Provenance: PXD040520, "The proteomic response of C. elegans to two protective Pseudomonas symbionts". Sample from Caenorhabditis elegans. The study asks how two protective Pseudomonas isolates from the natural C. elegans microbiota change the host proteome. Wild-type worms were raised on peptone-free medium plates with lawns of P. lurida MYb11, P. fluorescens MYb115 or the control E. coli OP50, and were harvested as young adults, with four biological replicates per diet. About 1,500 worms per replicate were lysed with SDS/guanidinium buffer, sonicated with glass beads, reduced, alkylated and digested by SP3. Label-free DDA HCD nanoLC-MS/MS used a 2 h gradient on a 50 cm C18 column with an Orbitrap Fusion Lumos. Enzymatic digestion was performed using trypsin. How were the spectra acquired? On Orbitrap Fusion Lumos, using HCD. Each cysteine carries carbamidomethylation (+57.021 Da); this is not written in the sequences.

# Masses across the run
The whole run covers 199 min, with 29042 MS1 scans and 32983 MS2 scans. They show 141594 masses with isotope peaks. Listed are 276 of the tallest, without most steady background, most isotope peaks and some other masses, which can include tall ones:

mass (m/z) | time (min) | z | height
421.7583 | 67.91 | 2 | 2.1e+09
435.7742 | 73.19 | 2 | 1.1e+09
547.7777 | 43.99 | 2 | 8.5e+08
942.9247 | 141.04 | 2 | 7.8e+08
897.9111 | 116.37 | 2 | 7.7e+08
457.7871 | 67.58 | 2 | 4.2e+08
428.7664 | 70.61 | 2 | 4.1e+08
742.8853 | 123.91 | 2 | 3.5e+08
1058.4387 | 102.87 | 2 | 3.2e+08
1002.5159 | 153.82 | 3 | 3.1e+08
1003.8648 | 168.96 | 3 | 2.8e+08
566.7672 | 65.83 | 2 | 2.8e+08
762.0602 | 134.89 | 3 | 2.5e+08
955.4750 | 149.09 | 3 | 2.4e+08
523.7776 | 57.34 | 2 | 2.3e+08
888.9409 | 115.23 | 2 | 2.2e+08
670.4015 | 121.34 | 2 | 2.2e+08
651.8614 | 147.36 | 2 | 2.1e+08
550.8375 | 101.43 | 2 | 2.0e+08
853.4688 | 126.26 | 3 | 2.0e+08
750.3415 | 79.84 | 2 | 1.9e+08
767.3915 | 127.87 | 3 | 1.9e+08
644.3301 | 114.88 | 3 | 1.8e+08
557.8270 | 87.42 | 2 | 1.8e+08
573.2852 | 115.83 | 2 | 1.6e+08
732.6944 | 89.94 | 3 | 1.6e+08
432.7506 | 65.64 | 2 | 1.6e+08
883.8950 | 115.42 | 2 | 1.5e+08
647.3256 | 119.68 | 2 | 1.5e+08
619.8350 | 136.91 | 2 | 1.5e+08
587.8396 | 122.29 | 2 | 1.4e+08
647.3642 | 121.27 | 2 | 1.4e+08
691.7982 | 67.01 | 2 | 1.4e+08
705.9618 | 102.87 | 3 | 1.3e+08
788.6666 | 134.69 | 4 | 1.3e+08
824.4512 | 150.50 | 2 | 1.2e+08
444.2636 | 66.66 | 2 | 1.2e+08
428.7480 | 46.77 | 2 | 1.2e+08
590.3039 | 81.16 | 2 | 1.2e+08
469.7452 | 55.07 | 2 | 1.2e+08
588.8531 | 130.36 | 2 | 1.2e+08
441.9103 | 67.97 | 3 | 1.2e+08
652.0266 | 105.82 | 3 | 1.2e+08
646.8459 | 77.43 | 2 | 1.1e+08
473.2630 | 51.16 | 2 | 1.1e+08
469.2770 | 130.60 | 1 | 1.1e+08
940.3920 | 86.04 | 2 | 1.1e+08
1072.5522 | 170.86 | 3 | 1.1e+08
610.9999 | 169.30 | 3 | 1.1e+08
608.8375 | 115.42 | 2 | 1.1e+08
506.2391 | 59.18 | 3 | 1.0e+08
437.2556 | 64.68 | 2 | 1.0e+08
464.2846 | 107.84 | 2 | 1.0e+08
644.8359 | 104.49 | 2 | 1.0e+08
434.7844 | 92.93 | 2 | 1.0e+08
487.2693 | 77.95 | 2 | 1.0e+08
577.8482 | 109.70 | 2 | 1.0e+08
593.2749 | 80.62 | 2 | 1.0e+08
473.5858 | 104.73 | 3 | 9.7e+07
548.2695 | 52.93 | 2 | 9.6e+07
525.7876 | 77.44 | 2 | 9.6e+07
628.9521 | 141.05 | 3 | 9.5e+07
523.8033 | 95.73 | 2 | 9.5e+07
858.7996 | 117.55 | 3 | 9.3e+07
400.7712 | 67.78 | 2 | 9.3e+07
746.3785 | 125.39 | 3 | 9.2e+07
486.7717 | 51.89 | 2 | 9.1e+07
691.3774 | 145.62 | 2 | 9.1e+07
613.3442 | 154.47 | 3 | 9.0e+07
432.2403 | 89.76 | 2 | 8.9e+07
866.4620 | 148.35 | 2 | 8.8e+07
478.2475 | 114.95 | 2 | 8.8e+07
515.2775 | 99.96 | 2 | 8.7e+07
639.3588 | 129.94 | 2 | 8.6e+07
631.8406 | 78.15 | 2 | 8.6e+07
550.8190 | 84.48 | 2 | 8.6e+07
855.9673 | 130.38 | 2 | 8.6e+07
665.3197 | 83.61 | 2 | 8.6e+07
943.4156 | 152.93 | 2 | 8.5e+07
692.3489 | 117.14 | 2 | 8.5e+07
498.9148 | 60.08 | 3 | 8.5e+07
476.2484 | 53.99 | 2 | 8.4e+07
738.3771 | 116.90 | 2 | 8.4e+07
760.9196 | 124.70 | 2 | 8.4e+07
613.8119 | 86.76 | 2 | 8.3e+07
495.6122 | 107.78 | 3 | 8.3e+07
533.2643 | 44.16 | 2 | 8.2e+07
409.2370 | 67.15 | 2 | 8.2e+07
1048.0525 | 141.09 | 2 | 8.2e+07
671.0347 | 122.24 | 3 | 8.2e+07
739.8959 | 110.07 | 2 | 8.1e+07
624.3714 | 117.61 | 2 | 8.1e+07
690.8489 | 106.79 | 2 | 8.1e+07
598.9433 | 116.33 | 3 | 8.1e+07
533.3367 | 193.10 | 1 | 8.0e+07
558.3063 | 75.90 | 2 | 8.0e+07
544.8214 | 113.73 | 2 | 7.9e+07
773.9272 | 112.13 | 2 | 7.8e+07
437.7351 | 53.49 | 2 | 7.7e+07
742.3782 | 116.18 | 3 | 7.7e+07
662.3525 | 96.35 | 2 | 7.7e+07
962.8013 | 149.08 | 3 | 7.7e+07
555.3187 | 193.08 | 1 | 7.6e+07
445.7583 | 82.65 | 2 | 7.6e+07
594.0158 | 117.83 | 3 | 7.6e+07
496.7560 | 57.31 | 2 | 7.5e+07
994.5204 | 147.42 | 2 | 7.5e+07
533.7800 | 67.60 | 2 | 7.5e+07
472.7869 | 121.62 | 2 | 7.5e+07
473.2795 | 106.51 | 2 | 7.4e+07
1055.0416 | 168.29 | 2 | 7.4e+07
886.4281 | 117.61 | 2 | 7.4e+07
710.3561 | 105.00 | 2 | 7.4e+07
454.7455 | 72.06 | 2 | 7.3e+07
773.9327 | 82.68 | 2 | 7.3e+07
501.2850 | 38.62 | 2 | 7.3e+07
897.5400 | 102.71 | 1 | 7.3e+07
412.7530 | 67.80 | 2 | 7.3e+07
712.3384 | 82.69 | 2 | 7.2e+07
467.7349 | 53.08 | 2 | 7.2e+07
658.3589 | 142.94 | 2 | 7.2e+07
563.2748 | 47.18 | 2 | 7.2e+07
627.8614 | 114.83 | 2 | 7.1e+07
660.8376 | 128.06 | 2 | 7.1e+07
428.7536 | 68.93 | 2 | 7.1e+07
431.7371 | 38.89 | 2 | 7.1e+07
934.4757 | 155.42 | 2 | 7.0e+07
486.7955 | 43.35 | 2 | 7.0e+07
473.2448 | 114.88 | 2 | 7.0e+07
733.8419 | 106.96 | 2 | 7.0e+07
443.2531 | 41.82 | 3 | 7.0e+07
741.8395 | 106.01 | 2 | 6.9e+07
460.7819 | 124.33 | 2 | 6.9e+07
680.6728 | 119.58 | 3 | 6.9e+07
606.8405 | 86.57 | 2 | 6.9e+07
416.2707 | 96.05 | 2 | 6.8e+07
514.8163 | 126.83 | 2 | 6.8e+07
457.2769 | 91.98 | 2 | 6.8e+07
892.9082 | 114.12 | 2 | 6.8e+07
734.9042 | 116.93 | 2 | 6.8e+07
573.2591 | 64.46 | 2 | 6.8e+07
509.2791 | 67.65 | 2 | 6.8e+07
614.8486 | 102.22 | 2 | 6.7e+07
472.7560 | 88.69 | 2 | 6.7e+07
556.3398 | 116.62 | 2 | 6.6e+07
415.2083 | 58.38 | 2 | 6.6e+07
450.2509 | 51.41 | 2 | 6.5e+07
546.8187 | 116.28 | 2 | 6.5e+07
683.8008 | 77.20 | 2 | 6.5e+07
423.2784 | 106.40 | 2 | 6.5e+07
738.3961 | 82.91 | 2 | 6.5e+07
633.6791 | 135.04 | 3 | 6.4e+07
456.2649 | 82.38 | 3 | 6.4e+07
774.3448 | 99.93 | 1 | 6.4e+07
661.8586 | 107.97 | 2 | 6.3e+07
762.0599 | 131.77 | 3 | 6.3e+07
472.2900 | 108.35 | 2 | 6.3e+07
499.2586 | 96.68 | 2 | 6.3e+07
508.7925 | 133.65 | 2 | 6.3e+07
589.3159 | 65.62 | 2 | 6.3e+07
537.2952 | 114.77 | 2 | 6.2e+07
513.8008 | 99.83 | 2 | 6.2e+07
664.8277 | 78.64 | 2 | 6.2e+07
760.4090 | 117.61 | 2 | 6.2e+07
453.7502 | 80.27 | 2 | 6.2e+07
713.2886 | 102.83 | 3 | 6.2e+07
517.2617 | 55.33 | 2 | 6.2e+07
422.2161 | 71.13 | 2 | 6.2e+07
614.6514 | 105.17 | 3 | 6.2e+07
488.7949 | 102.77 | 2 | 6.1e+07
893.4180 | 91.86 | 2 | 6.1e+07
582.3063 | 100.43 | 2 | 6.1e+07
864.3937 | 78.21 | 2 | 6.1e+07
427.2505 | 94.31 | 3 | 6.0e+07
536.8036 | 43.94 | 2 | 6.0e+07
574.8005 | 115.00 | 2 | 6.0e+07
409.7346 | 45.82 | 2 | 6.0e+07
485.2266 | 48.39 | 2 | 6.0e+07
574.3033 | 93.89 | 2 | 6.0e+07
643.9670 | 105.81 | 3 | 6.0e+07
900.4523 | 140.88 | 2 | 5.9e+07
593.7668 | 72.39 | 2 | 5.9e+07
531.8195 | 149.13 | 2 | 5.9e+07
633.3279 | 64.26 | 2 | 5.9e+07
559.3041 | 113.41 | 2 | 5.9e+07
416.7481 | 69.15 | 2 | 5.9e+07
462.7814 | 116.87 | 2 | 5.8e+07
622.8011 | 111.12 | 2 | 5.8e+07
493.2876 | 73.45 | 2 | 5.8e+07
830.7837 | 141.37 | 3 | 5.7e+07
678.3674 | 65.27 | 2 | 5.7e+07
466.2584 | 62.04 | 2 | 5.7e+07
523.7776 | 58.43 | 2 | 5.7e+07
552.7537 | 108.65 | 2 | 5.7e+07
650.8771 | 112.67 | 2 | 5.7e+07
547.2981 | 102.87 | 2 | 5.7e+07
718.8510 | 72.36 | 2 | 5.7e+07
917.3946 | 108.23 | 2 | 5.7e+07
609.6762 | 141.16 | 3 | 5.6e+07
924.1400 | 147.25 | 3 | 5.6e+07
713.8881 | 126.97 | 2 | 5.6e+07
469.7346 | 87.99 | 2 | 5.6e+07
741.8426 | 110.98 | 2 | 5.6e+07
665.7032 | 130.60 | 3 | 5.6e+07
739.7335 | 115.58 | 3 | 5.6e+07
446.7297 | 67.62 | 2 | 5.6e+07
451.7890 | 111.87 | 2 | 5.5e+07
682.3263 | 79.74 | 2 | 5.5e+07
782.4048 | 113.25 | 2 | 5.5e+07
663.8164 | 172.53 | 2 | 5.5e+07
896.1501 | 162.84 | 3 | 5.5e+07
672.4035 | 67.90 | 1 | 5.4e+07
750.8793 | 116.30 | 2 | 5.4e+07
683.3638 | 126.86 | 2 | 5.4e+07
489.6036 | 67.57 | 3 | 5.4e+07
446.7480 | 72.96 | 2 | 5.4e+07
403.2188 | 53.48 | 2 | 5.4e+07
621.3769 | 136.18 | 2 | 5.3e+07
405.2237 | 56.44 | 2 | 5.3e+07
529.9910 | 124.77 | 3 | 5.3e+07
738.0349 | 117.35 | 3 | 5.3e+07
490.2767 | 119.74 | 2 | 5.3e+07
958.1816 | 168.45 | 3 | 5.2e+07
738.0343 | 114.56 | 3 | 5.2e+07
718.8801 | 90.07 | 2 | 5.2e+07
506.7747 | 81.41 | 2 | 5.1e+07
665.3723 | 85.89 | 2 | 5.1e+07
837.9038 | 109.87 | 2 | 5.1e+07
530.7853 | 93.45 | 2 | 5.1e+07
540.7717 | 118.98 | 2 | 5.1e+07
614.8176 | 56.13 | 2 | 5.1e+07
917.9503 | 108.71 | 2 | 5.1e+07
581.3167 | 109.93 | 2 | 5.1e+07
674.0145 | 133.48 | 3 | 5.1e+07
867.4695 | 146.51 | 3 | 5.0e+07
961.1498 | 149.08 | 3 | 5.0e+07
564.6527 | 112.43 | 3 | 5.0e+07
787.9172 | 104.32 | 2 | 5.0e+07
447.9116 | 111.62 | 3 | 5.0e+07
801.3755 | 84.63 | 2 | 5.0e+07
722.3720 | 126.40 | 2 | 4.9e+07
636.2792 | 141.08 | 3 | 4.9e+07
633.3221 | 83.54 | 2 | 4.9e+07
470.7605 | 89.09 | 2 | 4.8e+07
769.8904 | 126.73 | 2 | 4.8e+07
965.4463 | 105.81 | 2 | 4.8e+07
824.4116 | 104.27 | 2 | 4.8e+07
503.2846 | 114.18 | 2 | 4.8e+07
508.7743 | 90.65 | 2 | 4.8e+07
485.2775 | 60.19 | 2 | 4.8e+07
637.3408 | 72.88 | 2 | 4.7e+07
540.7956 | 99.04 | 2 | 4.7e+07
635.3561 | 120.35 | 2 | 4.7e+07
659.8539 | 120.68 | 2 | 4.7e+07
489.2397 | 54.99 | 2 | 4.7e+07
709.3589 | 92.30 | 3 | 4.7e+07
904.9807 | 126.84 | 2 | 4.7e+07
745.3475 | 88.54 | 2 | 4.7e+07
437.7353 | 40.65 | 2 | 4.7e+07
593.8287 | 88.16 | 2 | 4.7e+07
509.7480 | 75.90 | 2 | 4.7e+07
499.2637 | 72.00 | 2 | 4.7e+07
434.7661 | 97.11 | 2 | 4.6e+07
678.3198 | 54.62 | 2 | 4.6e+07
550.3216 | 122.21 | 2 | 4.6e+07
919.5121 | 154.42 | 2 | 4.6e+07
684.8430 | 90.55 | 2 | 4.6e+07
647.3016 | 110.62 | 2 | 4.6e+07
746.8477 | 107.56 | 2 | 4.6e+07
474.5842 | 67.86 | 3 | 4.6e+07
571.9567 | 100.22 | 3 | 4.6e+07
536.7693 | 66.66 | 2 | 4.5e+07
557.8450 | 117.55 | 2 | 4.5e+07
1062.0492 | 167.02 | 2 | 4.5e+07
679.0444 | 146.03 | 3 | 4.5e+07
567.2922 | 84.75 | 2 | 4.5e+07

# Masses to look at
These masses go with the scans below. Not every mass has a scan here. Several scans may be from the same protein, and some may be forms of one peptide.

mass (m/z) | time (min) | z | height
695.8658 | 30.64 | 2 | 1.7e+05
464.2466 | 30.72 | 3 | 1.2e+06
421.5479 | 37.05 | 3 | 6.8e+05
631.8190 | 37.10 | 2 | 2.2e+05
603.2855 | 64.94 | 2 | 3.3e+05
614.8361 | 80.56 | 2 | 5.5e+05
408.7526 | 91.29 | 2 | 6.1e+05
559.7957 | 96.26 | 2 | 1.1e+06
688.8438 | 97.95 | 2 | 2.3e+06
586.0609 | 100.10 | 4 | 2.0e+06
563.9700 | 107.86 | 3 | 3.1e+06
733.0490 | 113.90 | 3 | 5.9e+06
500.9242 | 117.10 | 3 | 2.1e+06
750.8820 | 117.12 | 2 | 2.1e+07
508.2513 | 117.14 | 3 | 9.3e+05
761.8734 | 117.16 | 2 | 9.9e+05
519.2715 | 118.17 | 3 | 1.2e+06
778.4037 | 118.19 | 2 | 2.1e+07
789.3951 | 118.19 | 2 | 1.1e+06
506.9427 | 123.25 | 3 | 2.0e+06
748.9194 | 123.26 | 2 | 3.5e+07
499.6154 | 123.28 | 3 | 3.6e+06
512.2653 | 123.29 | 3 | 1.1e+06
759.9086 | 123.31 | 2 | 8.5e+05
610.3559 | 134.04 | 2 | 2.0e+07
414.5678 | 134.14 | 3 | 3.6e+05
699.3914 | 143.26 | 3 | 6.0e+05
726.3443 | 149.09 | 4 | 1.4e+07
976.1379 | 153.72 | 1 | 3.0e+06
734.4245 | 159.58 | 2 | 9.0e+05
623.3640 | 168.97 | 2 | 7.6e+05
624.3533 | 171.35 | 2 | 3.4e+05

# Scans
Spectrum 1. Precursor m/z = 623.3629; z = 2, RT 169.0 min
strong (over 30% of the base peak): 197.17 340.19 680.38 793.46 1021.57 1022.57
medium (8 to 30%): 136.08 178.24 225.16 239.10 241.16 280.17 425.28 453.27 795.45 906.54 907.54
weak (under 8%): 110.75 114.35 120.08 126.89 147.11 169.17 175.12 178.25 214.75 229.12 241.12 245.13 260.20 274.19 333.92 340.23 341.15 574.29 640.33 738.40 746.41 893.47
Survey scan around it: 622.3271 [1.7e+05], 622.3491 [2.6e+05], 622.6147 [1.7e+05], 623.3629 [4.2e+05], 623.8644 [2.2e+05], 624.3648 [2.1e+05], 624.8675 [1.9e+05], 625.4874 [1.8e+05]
Putative peptide: [Delta:H(2)C(2)]-VVDLIGYIATR
How sure: 80%
Not ruled out: anything else (20%)
Assignments: 340.19 is b3, 197.17 is a2, 1022.57 is y9 isotope, 1021.57 is y9, 680.38 is y6, 793.46 is y7, 225.16 is b2, 453.27 is b4, 136.08 is immonium Y, 906.54 is y8, 425.28 is a4, 175.12 is y1, 229.12 is int. DL

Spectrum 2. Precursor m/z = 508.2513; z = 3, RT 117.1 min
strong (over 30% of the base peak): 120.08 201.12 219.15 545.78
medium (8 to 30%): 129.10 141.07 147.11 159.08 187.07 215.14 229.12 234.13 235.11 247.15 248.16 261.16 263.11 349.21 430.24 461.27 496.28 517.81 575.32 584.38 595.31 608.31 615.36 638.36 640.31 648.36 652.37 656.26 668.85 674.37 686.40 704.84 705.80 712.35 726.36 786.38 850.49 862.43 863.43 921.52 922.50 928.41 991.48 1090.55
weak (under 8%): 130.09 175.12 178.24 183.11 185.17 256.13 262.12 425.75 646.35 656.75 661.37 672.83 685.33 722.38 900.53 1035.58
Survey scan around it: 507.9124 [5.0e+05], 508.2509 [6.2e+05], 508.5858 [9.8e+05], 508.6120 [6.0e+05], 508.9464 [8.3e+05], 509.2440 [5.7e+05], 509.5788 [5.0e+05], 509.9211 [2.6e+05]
Putative peptide: ADFVVESTGVFTTK plus a sodium ion in place of a proton (+21.982 Da), site not determined
How sure: 90%
Assignments: 120.08 is immonium F, 545.78 is y10^2+, 1090.55 is y10, 668.85 is y12^2+, 991.48 is y9, 595.31 is y11^2+, 726.36 is y13^2+, 187.07 is b2, 147.11 is y1, 496.28 is y4, 248.16 is y2, 129.10 is y1-18, 349.21 is y3, 159.08 is a2, 928.41 is b9, 652.37 is y6, 130.09 is y1-17

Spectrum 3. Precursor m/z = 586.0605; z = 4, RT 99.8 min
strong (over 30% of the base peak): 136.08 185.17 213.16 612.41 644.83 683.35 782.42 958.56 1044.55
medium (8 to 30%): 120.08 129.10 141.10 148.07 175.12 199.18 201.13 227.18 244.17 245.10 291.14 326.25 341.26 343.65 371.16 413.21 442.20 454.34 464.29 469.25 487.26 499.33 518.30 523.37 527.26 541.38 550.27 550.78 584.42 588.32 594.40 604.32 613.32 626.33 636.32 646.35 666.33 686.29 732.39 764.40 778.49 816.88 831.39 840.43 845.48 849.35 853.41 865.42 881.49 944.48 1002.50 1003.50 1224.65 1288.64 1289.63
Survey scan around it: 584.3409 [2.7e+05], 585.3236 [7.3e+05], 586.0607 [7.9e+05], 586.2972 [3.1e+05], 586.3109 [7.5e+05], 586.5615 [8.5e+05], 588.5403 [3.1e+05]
Putative peptide: KVIISAPSADAPM[Oxidation]YVVGVNHEK
How sure: 99%
Assignments: 782.42 is y7, 644.83 is y11^2+, 683.35 is y6, 612.41 is b6, 185.17 is int. VI-28, 213.16 is int. VI, 136.08 is immonium Y, 1044.55 is y9, 881.49 is y8, 199.18 is int. II-28, 527.26 is y4, 245.10 is int. PM[Oxidation], 227.18 is int. II, 129.10 is y1-18, 523.37 is b5-18, 371.16 is int. PSAD, 636.32 is y11-17^2+, 1288.64 is y11, 541.38 is b5, 442.20 is int. PSADA, 413.21 is y3, 584.42 is a6, 326.25 is int. VII, 865.42 is y16^2+, 666.33 is y6-17, 778.49 is b8-18, 816.88 is y15^2+, 594.40 is b6-18, 1224.65 is y11-64, 341.26 is b3, 454.34 is b4, 626.33 is y5, 518.30 is b11-18^2+, 201.13 is int. IS

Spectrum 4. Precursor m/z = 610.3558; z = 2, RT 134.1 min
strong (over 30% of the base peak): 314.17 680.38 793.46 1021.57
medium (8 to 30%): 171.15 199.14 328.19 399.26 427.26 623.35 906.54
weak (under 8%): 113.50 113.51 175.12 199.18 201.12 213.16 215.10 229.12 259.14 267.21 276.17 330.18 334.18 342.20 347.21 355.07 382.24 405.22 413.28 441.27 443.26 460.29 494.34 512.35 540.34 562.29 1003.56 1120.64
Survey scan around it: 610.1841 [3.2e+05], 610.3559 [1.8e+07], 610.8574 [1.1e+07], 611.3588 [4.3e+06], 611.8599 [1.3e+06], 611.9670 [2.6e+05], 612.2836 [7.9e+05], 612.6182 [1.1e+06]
Putative peptide: VVDLIGYIATR
How sure: 99%
Assignments: 680.38 is y6, 1021.57 is y9, 793.46 is y7, 314.17 is b3, 171.15 is a2, 906.54 is y8, 199.14 is b2, 427.26 is b4, 623.35 is y5, 399.26 is a4, 328.19 is int. VDL, 460.29 is y4, 1120.64 is y10, 342.20 is int. DLI, 441.27 is int. VDLI, 347.21 is y3, 229.12 is int. DL, 201.12 is int. DL-28, 175.12 is y1, 330.18 is y3-17, 276.17 is y2, 334.18 is int. IGY, 215.10 is int. VD, 540.34 is b5, 1003.56 is y9-18, 512.35 is a5, 259.14 is y2-17, 405.22 is int. GYIA, 443.26 is y4-17

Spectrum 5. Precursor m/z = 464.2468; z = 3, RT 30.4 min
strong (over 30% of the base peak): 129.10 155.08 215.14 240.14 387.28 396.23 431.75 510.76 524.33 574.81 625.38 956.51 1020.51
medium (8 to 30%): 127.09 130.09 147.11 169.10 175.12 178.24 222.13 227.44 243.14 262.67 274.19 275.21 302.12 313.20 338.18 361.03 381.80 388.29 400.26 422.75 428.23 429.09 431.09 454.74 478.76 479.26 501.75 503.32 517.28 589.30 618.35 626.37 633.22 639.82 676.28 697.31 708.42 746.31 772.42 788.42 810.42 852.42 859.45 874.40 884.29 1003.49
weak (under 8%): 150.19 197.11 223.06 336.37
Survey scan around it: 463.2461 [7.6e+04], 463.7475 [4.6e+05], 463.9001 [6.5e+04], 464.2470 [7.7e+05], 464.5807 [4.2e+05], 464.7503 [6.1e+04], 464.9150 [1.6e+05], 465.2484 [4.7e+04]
Putative peptide: LEKPASM[Oxidation]DDIKK
How sure: 99%
Assignments: 129.10 is y1-18, 1020.51 is y9, 510.76 is y9^2+, 215.14 is a2, 956.51 is y9-64, 574.81 is y10^2+, 388.29 is y3, 243.14 is b2, 633.22 is int. PASM[Oxidation]DD, 147.11 is y1, 479.26 is y9-64^2+ isotope, 859.45 is y8-64, 478.76 is y9-64^2+, 852.42 is y7, 503.32 is y4, 618.35 is y5, 501.75 is y9-18^2+, 130.09 is y1-17, 275.21 is y2, 1003.49 is y9-17

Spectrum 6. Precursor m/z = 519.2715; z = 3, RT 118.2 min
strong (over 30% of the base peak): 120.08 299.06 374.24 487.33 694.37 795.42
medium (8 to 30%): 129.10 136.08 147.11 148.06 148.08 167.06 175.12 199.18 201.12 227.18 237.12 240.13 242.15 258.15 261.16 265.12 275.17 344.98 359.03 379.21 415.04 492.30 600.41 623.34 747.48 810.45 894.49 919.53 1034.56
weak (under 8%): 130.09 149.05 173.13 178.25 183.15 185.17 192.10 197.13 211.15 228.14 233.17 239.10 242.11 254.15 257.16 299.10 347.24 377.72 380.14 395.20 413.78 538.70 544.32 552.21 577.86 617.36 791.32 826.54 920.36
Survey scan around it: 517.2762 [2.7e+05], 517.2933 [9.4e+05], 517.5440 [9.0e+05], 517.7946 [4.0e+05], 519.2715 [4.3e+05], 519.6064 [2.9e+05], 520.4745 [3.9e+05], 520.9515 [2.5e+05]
Putative peptide: GTVTYDGDFLIVQK
How sure: 99%
Assignments: 487.33 is y4, 374.24 is y3, 120.08 is immonium F, 600.41 is y5, 258.15 is b3, 275.17 is y2, 136.08 is immonium Y, 240.13 is b3-18, 1034.56 is y9, 747.48 is y6, 129.10 is y1-18, 147.11 is y1, 919.53 is y8, 791.32 is b8-18, 130.09 is y1-17, 257.16 is y2-18, 380.14 is int. TYD

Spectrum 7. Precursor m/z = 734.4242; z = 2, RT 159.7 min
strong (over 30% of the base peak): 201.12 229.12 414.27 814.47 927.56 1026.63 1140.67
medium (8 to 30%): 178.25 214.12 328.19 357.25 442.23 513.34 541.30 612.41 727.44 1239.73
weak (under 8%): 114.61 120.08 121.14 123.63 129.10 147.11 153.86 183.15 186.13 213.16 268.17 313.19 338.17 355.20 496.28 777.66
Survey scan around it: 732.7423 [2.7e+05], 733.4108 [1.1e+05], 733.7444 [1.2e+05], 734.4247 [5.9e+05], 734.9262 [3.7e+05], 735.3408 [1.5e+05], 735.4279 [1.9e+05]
Putative peptide: DIVNVLSDVVGPLK
How sure: 99%
Assignments: 927.56 is y9, 201.12 is a2, 814.47 is y8, 1140.67 is y11, 229.12 is b2, 414.27 is y4, 1026.63 is y10, 214.12 is int. VN, 328.19 is b3, 727.44 is y7, 442.23 is b4, 612.41 is y6, 513.34 is y5, 1239.73 is y12, 357.25 is y3, 541.30 is b5, 313.19 is int. VNV, 147.11 is y1, 186.13 is int. VN-28, 268.17 is int. GPL, 129.10 is y1-18, 213.16 is int. IV

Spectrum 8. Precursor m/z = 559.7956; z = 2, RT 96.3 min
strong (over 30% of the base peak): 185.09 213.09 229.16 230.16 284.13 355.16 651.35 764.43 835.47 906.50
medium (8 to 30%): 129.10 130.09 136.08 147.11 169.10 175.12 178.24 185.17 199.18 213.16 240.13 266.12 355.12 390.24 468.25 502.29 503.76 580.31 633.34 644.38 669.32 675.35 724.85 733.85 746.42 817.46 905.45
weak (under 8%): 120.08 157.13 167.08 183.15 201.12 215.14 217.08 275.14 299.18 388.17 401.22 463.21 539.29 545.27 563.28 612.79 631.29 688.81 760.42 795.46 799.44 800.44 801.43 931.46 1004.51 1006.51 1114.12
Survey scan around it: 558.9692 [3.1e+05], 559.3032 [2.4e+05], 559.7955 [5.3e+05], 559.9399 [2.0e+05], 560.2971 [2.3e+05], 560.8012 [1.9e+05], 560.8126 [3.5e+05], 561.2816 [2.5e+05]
Putative peptide: DPAAIAW[Trp->Kynurenin]GSVK
How sure: 90%
Assignments: 764.43 is y7, 284.13 is b3, 835.47 is y8, 651.35 is y6, 355.16 is b4, 213.09 is b2, 185.09 is a2, 229.16 is y2-17, 580.31 is y5, 633.34 is y6-18, 266.12 is b3-18, 746.42 is y7-18, 817.46 is y8-18, 390.24 is y4, 468.25 is b5, 147.11 is y1, 129.10 is y1-18, 502.29 is y10^2+, 169.10 is int. PA, 130.09 is y1-17, 563.28 is y5-17, 539.29 is b6

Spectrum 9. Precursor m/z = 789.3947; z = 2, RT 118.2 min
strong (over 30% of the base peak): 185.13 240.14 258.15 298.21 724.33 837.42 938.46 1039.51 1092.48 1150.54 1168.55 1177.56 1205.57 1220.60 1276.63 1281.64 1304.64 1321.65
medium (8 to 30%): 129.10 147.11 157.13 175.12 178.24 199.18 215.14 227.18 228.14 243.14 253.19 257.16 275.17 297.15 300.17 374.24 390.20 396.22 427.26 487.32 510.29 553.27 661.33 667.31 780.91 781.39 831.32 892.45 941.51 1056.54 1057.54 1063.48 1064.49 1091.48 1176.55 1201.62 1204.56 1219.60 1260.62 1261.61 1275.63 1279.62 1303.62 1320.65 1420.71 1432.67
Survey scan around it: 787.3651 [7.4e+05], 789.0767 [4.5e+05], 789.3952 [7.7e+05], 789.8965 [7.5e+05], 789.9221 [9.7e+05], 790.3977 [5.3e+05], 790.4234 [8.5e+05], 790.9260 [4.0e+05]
Compared with scan 6, the neutral mass is about 21.98 Da heavier. The peaks in common include scan 6's b3, y1, y2, y3 and y4. Shifted by that mass: scan 6's y8 to 941.51, y9 to 1056.54.
Putative peptide: GTVTYDGDFLIVQK + a sodium ion in place of a proton (+21.982 Da) (site open)
How sure: 90%
Assignments: 1039.51 is y9-17, 258.15 is b3, 240.14 is b3-18, 1205.57 is b11 isotope, 1177.56 is a11 isotope, 1320.65 is y11, 1303.62 is b12, 1204.56 is b11, 257.16 is y2-18, 374.24 is y3, 1176.55 is a11, 1091.48 is b10, 147.11 is y1, 1275.63 is a12, 1219.60 is y10, 831.32 is b8, 1056.54 is y9, 275.17 is y2, 129.10 is y1-18, 1063.48 is a10, 941.51 is y8, 487.32 is y4

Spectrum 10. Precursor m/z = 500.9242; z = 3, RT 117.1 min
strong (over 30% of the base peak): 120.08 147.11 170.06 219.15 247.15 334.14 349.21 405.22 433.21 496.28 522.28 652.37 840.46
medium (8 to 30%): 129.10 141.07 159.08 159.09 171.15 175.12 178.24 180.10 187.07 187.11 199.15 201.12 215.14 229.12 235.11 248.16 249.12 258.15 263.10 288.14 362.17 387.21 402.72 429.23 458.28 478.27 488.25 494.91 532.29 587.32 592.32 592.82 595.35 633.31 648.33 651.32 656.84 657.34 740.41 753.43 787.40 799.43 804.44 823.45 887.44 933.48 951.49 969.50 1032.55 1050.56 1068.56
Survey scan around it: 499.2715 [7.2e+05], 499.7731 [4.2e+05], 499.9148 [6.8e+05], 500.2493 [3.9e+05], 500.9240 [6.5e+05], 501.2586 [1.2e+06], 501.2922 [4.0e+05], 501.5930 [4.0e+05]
Against scan 2, the neutral mass is about 21.98 Da lighter. The peaks in common include that scan's b2, y1, y2, y3, y4 and y6. Moved by the same mass: that scan's y9 to 969.50, y10 to 1068.56.
Putative peptide: ADFVVESTGVFTTK
How sure: 99%
Assignments: 652.37 is y6, 120.08 is immonium F, 496.28 is y4, 334.14 is b3, 840.46 is y8, 219.15 is int. FV-28, 349.21 is y3, 433.21 is b4, 247.15 is int. FV, 147.11 is y1, 405.22 is a4, 187.07 is b2, 753.43 is y7, 159.08 is a2, 201.12 is int. VE-28, 969.50 is y9, 235.11 is int. DF-28, 129.10 is y1-18, 248.16 is y2, 229.12 is int. VE, 171.15 is int. VV-28, 1068.56 is y10, 263.10 is int. DF, 362.17 is int. DFV, 199.15 is int. VV, 532.29 is b5, 478.27 is y4-18, 595.35 is y5, 258.15 is int. TGV, 1050.56 is y10-18, 249.12 is int. FT, 951.49 is y9-18

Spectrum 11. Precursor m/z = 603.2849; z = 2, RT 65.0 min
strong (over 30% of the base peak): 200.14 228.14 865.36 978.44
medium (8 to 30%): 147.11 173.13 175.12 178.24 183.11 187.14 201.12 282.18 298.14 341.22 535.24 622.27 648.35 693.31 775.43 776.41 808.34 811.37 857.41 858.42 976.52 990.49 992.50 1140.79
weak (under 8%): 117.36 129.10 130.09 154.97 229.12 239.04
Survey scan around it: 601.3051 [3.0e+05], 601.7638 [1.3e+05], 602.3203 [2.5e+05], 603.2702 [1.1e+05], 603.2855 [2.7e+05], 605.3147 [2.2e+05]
Putative peptide: NLLGDASSDEGK
How sure: 99%
Assignments: 865.36 is y9, 200.14 is a2, 978.44 is y10, 228.14 is b2, 341.22 is b3, 693.31 is y7, 622.27 is y6, 808.34 is y8, 535.24 is y5, 147.11 is y1, 129.10 is y1-18, 130.09 is y1-17

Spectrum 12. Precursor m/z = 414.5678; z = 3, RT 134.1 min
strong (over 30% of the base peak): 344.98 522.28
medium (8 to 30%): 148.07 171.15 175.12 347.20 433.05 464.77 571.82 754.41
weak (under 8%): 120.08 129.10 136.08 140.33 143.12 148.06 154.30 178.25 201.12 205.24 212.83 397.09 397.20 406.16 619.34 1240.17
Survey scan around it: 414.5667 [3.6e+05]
Putative peptide: VVDLIGYIATR, carrying a sodium ion in place of a proton (+21.982 Da) at an undetermined site
How sure: 90%
Assignments: 522.28 is y9^2+, 571.82 is y10^2+, 171.15 is a2, 175.12 is y1, 347.20 is y3, 619.34 is b6, 136.08 is immonium Y

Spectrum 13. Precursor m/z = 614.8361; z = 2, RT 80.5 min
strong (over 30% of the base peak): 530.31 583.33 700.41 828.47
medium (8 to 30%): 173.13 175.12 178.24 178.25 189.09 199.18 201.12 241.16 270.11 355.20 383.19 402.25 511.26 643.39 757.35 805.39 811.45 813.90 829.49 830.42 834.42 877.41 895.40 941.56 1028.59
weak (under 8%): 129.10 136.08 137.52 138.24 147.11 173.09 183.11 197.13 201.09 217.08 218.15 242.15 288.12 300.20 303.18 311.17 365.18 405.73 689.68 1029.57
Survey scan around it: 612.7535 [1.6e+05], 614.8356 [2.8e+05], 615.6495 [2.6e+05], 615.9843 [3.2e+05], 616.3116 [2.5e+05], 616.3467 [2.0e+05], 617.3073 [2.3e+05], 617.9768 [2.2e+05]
Putative peptide: EASLQGLGAVQR
How sure: 99%
Assignments: 700.41 is y7, 828.47 is y8, 530.31 is y5, 201.12 is int. SL, 1028.59 is y10, 173.13 is int. SL-28, 811.45 is y8-17, 941.56 is y9, 175.12 is y1, 383.19 is b4-18, 402.25 is y3, 270.11 is b3-18, 643.39 is y6, 511.26 is b5-18, 183.11 is int. SL-18, 303.18 is y2, 173.09 is a2, 288.12 is b3, 201.09 is b2

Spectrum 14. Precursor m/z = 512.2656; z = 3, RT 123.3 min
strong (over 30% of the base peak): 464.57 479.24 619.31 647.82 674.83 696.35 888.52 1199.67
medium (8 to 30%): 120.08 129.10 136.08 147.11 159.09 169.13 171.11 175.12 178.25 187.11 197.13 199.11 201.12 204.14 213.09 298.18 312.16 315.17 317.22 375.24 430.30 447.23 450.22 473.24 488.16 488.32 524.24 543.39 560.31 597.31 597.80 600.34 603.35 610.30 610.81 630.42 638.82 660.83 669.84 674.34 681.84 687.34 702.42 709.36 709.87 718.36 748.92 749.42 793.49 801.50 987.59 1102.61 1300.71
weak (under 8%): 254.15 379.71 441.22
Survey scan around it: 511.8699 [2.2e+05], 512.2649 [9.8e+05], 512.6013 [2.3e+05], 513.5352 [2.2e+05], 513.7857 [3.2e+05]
Putative peptide: VPTPDVSVVDLTVR + a calcium ion in place of two protons (+37.947 Da) (site open)
How sure: 90%
Assignments: 619.31 is y11^2+, 479.24 is y13^3+, 888.52 is y8, 488.32 is y4, 603.35 is y5, 702.42 is y6, 718.36 is y13^2+, 197.13 is b2, 669.84 is y12^2+, 175.12 is y1, 610.81 is y11-17^2+, 987.59 is y9, 169.13 is a2, 610.30 is y11-18^2+, 801.50 is y7, 709.36 is y13-18^2+, 298.18 is b3, 375.24 is y3, 660.83 is y12-18^2+

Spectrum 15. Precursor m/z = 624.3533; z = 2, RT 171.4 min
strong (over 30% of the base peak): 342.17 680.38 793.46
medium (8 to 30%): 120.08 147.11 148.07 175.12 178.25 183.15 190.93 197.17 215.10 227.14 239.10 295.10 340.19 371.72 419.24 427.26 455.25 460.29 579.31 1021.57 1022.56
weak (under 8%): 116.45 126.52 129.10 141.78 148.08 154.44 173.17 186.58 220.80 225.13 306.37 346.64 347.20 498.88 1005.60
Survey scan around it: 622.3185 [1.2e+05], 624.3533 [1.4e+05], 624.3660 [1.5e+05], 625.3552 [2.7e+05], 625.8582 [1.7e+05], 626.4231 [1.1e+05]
Compared with scan 4, this peptide measures about 27.99 Da heavier. The peaks in common include scan 4's y1, y3, y4, y6, y7 and y9. Moved by the same mass: scan 4's b2 to 227.14, b3 to 342.17, b4 to 455.25.
Putative peptide: [Formyl]-VVDLIGYIATR
How sure: 90%
Assignments: 680.38 is y6, 342.17 is b3, 793.46 is y7, 455.25 is b4, 227.14 is b2, 427.26 is a4, 215.10 is int. VD, 175.12 is y1, 1021.57 is y9, 460.29 is y4, 347.20 is y3

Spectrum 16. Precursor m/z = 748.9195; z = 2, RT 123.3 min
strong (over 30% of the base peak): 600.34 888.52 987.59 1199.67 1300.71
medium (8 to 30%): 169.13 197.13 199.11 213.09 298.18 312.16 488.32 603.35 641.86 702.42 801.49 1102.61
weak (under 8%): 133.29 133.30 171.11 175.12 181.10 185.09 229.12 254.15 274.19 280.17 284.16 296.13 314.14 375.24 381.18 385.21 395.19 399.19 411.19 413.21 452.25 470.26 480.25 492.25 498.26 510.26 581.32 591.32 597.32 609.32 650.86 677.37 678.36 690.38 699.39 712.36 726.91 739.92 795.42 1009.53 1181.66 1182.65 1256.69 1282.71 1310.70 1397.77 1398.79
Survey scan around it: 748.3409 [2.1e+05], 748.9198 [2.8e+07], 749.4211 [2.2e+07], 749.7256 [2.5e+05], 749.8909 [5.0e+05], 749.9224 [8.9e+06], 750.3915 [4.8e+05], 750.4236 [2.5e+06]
Relative to scan 14, this peptide measures about 37.95 Da lighter. The peaks in common include that scan's y1, y3, y4, y5, y6, y7, y8 and y9. Moved by the same mass, divided by the ion's charge: scan 14's y11^2+ to 600.34, y12^2+ to 650.86, y13^2+ to 699.39.
Putative peptide: VPTPDVSVVDLTVR
How sure: 99%
Assignments: 1199.67 is y11, 888.52 is y8, 600.34 is y11^2+, 987.59 is y9, 1300.71 is y12, 702.42 is y6, 488.32 is y4, 197.13 is b2, 1102.61 is y10, 801.49 is y7, 298.18 is b3, 199.11 is int. PT, 213.09 is int. PD, 312.16 is int. PDV, 169.13 is a2, 603.35 is y5, 641.86 is y12-18^2+, 650.86 is y12^2+, 171.11 is int. PT-28, 699.39 is y13^2+, 296.13 is int. TPD-18, 510.26 is b5, 1397.77 is y13, 175.12 is y1, 399.19 is int. PDVS, 375.24 is y3, 413.21 is int. TPDV, 314.14 is int. TPD, 185.09 is int. PD-28, 181.10 is int. PT-18, 597.32 is int. PDVSVV, 498.26 is int. PDVSV, 1009.53 is b10, 229.12 is int. DL, 411.19 is int. PTPD, 739.92 is p-18^2+, 280.17 is b3-18, 609.32 is b6, 1181.66 is y11-18, 795.42 is b8, 1282.71 is y12-18, 492.25 is b5-18, 678.36 is b7-18, 1182.65 is y11-17, 690.38 is y13-18^2+, 274.19 is y2

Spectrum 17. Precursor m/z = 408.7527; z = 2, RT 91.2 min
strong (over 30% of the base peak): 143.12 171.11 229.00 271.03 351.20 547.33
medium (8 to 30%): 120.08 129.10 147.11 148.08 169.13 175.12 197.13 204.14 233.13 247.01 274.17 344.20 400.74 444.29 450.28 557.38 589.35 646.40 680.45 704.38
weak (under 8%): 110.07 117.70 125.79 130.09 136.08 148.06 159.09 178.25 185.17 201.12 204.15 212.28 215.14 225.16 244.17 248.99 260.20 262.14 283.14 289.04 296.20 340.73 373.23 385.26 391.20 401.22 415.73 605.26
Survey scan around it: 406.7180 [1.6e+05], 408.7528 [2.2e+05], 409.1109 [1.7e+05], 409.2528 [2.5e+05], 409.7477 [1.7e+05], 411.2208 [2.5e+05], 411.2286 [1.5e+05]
Putative peptide: AVVPVFGK
How sure: 99%
Assignments: 547.33 is y5, 351.20 is y3, 143.12 is a2, 171.11 is b2, 646.40 is y6, 274.17 is y5^2+, 147.11 is y1, 120.08 is immonium F, 204.14 is y2, 129.10 is y1-18, 450.28 is y4, 344.20 is int. PVF, 130.09 is y1-17, 296.20 is int. VVP

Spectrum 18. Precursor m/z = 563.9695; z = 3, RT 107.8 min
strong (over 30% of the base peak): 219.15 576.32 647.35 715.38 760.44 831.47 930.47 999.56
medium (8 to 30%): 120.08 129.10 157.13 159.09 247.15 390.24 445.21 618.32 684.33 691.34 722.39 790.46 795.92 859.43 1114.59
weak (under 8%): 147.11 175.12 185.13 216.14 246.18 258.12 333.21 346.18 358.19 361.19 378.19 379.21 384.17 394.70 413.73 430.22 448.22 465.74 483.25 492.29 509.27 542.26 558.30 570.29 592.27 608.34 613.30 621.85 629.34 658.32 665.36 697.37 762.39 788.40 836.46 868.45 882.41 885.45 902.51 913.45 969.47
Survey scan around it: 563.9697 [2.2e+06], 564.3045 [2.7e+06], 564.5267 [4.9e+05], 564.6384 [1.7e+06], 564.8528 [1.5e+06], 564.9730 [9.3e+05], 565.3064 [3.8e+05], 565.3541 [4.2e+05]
Putative peptide: VFNSKDPAAIAWGSVK
How sure: 99%
Assignments: 647.35 is y6, 576.32 is b5, 930.47 is b9, 219.15 is a2, 999.56 is y10, 831.47 is y8, 760.44 is y7, 390.24 is y4, 691.34 is b6, 159.09 is immonium W, 247.15 is b2, 1114.59 is b11, 859.43 is b8, 120.08 is immonium F, 722.39 is y14^2+, 445.21 is int. NSKD, 129.10 is y1-18, 795.92 is y15^2+, 157.13 is int. AI-28, 147.11 is y1, 665.36 is y13^2+, 333.21 is y3, 913.45 is b9-17, 246.18 is y2, 788.40 is b7, 902.51 is y9, 465.74 is b9^2+, 430.22 is b8^2+, 185.13 is int. AI, 448.22 is b4, 394.70 is b7^2+, 216.14 is int. SK, 558.30 is p-17^3+, 621.85 is y12^2+, 629.34 is y6-18, 346.18 is b6^2+, 258.12 is int. AW, 361.19 is b3

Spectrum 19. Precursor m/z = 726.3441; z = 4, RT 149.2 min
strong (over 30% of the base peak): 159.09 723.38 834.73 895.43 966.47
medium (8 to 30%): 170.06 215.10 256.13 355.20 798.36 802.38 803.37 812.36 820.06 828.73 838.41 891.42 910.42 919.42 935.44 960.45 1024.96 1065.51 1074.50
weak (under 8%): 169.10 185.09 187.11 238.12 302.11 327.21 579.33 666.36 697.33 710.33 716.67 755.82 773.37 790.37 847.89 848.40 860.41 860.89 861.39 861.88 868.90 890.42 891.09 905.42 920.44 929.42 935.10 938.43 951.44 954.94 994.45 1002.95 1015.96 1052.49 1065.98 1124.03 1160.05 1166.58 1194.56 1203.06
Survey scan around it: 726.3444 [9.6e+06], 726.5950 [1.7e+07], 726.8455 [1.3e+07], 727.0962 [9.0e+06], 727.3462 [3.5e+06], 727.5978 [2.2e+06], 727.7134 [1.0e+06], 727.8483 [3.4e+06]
Putative peptide: no confident match

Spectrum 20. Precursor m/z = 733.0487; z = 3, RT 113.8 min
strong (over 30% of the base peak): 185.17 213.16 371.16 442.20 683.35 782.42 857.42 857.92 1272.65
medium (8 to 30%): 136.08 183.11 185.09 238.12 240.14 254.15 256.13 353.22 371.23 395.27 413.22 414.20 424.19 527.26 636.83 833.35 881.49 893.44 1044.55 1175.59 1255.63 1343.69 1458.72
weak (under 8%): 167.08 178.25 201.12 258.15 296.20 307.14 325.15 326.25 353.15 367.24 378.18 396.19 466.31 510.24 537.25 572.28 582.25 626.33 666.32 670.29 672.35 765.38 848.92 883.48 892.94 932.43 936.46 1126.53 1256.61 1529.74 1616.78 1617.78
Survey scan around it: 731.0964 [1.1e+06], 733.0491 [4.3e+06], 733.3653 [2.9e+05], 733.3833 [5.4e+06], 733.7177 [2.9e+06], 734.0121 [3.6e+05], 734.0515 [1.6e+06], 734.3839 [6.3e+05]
Compared with scan 3, the neutral mass is about 144.09 Da lighter. Recurring here: scan 3's y3, y4, y5, y6, y7, y8 and y9.
Putative peptide: VIISAPSADAPMYVVGVNHEK
How sure: 99%
Assignments: 1272.65 is y11, 213.16 is b2, 185.17 is a2, 857.92 is y16^2+ isotope, 683.35 is y6, 371.16 is int. PSAD, 857.42 is y16^2+, 782.42 is y7, 442.20 is int. PSADA, 881.49 is y8, 1044.55 is y9, 527.26 is y4, 1458.72 is y13, 1343.69 is y12, 238.12 is int. SAP-18, 893.44 is y17^2+ isotope, 395.27 is b4-18, 183.11 is int. IS-18, 1175.59 is y10, 636.83 is y11^2+, 413.22 is y3, 185.09 is int. PS, 136.08 is immonium Y, 256.13 is int. SAP, 258.15 is y2-18, 1617.78 is y15 isotope, 936.46 is y18^2+, 466.31 is b5-18, 201.12 is int. IS, 1529.74 is y14, 892.94 is y17^2+, 626.33 is y5, 765.38 is y14^2+, 326.25 is b3, 672.35 is y12^2+, 396.19 is y3-17, 1616.78 is y15, 848.92 is y16-17^2+, 167.08 is int. PS-18

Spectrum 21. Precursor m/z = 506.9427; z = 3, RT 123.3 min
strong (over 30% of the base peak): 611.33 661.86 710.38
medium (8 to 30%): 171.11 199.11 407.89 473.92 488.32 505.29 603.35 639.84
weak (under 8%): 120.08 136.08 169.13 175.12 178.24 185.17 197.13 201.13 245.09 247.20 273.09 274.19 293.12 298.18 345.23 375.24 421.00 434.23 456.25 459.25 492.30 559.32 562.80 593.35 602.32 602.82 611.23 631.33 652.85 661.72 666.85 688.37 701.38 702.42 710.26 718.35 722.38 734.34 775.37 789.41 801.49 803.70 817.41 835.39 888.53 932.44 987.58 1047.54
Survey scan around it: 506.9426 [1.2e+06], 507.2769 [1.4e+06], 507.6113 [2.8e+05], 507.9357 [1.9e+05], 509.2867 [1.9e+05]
Compared with scan 16, this peptide measures about 21.98 Da heavier. Recurring here: that scan's y2, y3, y4, y5, y6, y7, y8 and y9. Shifted by that mass, divided by the ion's charge: scan 16's b8 to 817.41, y11^2+ to 611.33, y12^2+ to 661.86, y13^2+ to 710.38.
Putative peptide: VPTPDVSVVDLTVR plus a sodium ion in place of a proton (+21.982 Da), site not determined
How sure: 90%
Assignments: 611.33 is y11^2+, 710.38 is y13^2+, 661.86 is y12^2+, 488.32 is y4, 171.11 is int. PT-28, 199.11 is int. PT, 603.35 is y5, 473.92 is y13^3+, 407.89 is y11^3+, 175.12 is y1, 169.13 is a2, 701.38 is y13-18^2+, 562.80 is y10^2+, 375.24 is y3, 652.85 is y12-18^2+, 702.42 is y6, 197.13 is b2, 718.35 is b7, 817.41 is b8, 602.82 is y11-17^2+, 987.58 is y9, 602.32 is y11-18^2+, 298.18 is b3, 274.19 is y2, 801.49 is y7, 201.13 is int. TV, 888.53 is y8

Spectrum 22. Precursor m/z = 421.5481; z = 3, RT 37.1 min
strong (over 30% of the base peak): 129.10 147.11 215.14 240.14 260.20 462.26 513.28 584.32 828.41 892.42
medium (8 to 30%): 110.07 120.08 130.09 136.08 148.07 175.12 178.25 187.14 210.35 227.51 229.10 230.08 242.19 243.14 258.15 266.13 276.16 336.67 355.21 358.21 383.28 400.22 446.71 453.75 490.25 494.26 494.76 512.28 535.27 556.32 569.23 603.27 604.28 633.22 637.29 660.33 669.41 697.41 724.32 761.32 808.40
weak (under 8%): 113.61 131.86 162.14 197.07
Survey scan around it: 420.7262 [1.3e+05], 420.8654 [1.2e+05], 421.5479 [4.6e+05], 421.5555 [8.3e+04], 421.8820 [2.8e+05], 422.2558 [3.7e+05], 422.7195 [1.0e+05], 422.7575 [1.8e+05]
Compared with scan 5, this peptide measures about 128.10 Da lighter. Recurring here: that scan's b2 and y1. Moved by the same mass, divided by the ion's charge: scan 5's y3 to 260.20 (y2 here), y5 to 490.25 (y4 here), y7 to 724.32 (y6 here), y9 to 892.42 (y8 here), y9^2+ to 446.71 (y8^2+ here).
Putative peptide: LEKPASM[Oxidation]DDIK
How sure: 99%
Assignments: 129.10 is y1-18, 892.42 is y8, 147.11 is y1, 260.20 is y2, 828.41 is y8-64, 215.14 is a2, 130.09 is y1-17, 446.71 is y8^2+, 724.32 is y6, 243.14 is b2, 490.25 is y4, 242.19 is y2-18, 637.29 is y5

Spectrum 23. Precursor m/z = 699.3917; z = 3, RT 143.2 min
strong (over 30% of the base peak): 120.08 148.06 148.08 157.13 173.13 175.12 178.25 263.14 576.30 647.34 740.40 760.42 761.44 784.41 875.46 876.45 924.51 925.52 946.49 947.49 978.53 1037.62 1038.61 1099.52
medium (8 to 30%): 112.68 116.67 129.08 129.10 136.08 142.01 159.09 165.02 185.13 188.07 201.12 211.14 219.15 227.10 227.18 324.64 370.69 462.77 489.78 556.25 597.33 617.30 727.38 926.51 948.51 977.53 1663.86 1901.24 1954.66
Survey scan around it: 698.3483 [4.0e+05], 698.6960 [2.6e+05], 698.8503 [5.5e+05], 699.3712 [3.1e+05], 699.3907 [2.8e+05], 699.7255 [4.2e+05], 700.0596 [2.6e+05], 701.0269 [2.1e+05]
Putative peptide: AIGEKPSLQLLADIASDNLK
How sure: 90%
Assignments: 647.34 is y6, 925.52 is b9 isotope, 947.49 is y9 isotope, 924.51 is b9, 946.49 is y9, 157.13 is a2, 875.46 is y8, 760.42 is y7, 1037.62 is b10, 576.30 is y5, 185.13 is b2, 462.77 is b9^2+, 129.10 is y1-18

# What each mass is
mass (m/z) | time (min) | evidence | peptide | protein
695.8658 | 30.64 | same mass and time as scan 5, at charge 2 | LEKPASM[Oxidation]DDIKK | gpd-4 (or a close relative)
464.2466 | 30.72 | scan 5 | LEKPASM[Oxidation]DDIKK | gpd-4 (or a close relative)
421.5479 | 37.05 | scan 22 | LEKPASM[Oxidation]DDIK | gpd-4 (or a close relative)
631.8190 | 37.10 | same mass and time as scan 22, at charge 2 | LEKPASM[Oxidation]DDIK | gpd-4 (or a close relative)
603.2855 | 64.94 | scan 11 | NLLGDASSDEGK | zyg-9
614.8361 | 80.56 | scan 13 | EASLQGLGAVQR | zyg-9
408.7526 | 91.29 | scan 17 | AVVPVFGK | zyg-9
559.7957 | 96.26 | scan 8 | DPAAIAW[Trp->Kynurenin]GSVK | gpd-4 (or a close relative)
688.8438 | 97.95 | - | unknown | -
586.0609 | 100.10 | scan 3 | KVIISAPSADAPM[Oxidation]YVVGVNHEK | gpd-4 (or a close relative)
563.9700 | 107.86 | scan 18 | VFNSKDPAAIAWGSVK | gpd-4 (or a close relative)
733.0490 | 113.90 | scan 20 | VIISAPSADAPMYVVGVNHEK | gpd-4 (or a close relative)
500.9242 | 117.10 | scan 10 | ADFVVESTGVFTTK | gpd-4 (or a close relative)
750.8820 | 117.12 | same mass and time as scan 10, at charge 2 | ADFVVESTGVFTTK | gpd-4 (or a close relative)
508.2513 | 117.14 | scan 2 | ADFVVESTGVFTTK, carrying a sodium ion in place of a proton (+21.982 Da) at an undetermined site | gpd-4 (or a close relative)
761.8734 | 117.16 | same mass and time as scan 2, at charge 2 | ADFVVESTGVFTTK, carrying a sodium ion in place of a proton (+21.982 Da) at an undetermined site | gpd-4 (or a close relative)
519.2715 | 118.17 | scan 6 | GTVTYDGDFLIVQK | gpd-4 (or a close relative)
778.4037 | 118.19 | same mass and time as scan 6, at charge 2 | GTVTYDGDFLIVQK | gpd-4 (or a close relative)
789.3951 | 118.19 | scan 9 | GTVTYDGDFLIVQK, carrying a sodium ion in place of a proton (+21.982 Da) at an undetermined site | gpd-4 (or a close relative)
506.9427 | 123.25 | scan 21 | VPTPDVSVVDLTVR plus a sodium ion in place of a proton (+21.982 Da), site not determined | gpd-4 (or a close relative)
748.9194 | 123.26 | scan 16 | VPTPDVSVVDLTVR | gpd-4 (or a close relative)
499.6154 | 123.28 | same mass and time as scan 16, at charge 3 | VPTPDVSVVDLTVR | gpd-4 (or a close relative)
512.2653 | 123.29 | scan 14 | VPTPDVSVVDLTVR, carrying a calcium ion in place of two protons (+37.947 Da) at an undetermined site | gpd-4 (or a close relative)
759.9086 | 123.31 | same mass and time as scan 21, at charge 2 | VPTPDVSVVDLTVR and a sodium ion in place of a proton (+21.982 Da), position not fixed by the fragments | gpd-4 (or a close relative)
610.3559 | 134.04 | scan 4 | VVDLIGYIATR | gpd-4 (or a close relative)
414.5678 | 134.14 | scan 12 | VVDLIGYIATR with a sodium ion in place of a proton (+21.982 Da) (unlocalised) | gpd-4 (or a close relative)
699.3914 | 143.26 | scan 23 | AIGEKPSLQLLADIASDNLK | zyg-9
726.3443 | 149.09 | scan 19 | unknown | -
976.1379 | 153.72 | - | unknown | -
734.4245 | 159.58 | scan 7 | DIVNVLSDVVGPLK | zyg-9
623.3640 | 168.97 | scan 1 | [Delta:H(2)C(2)]-VVDLIGYIATR (uncertain) | gpd-4 (or a close relative), if the peptide is right
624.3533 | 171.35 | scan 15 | [Formyl]-VVDLIGYIATR | gpd-4 (or a close relative)

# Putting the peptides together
- Scans 2, 3, 4, 5, 6, 8, 9, 10, 12, 14, 15, 16, 18, 20, 21 and 22: 10 peptides of Glyceraldehyde-3-phosphate dehydrogenase 4 (gpd-4, P17331). These scans cover residues 58-71, 81-110, 123-144, 241-266 and 330-340 of its 341 residues. Each could also come from a close relative. Scan 1 may belong here too.
- Scans 7, 11, 13, 17 and 23: 5 peptides of Zygote defective protein 9 (zyg-9, G5EEM5). These scans cover residues 178-185, 196-207, 216-227, 493-512 and 755-768 of its 1415 residues.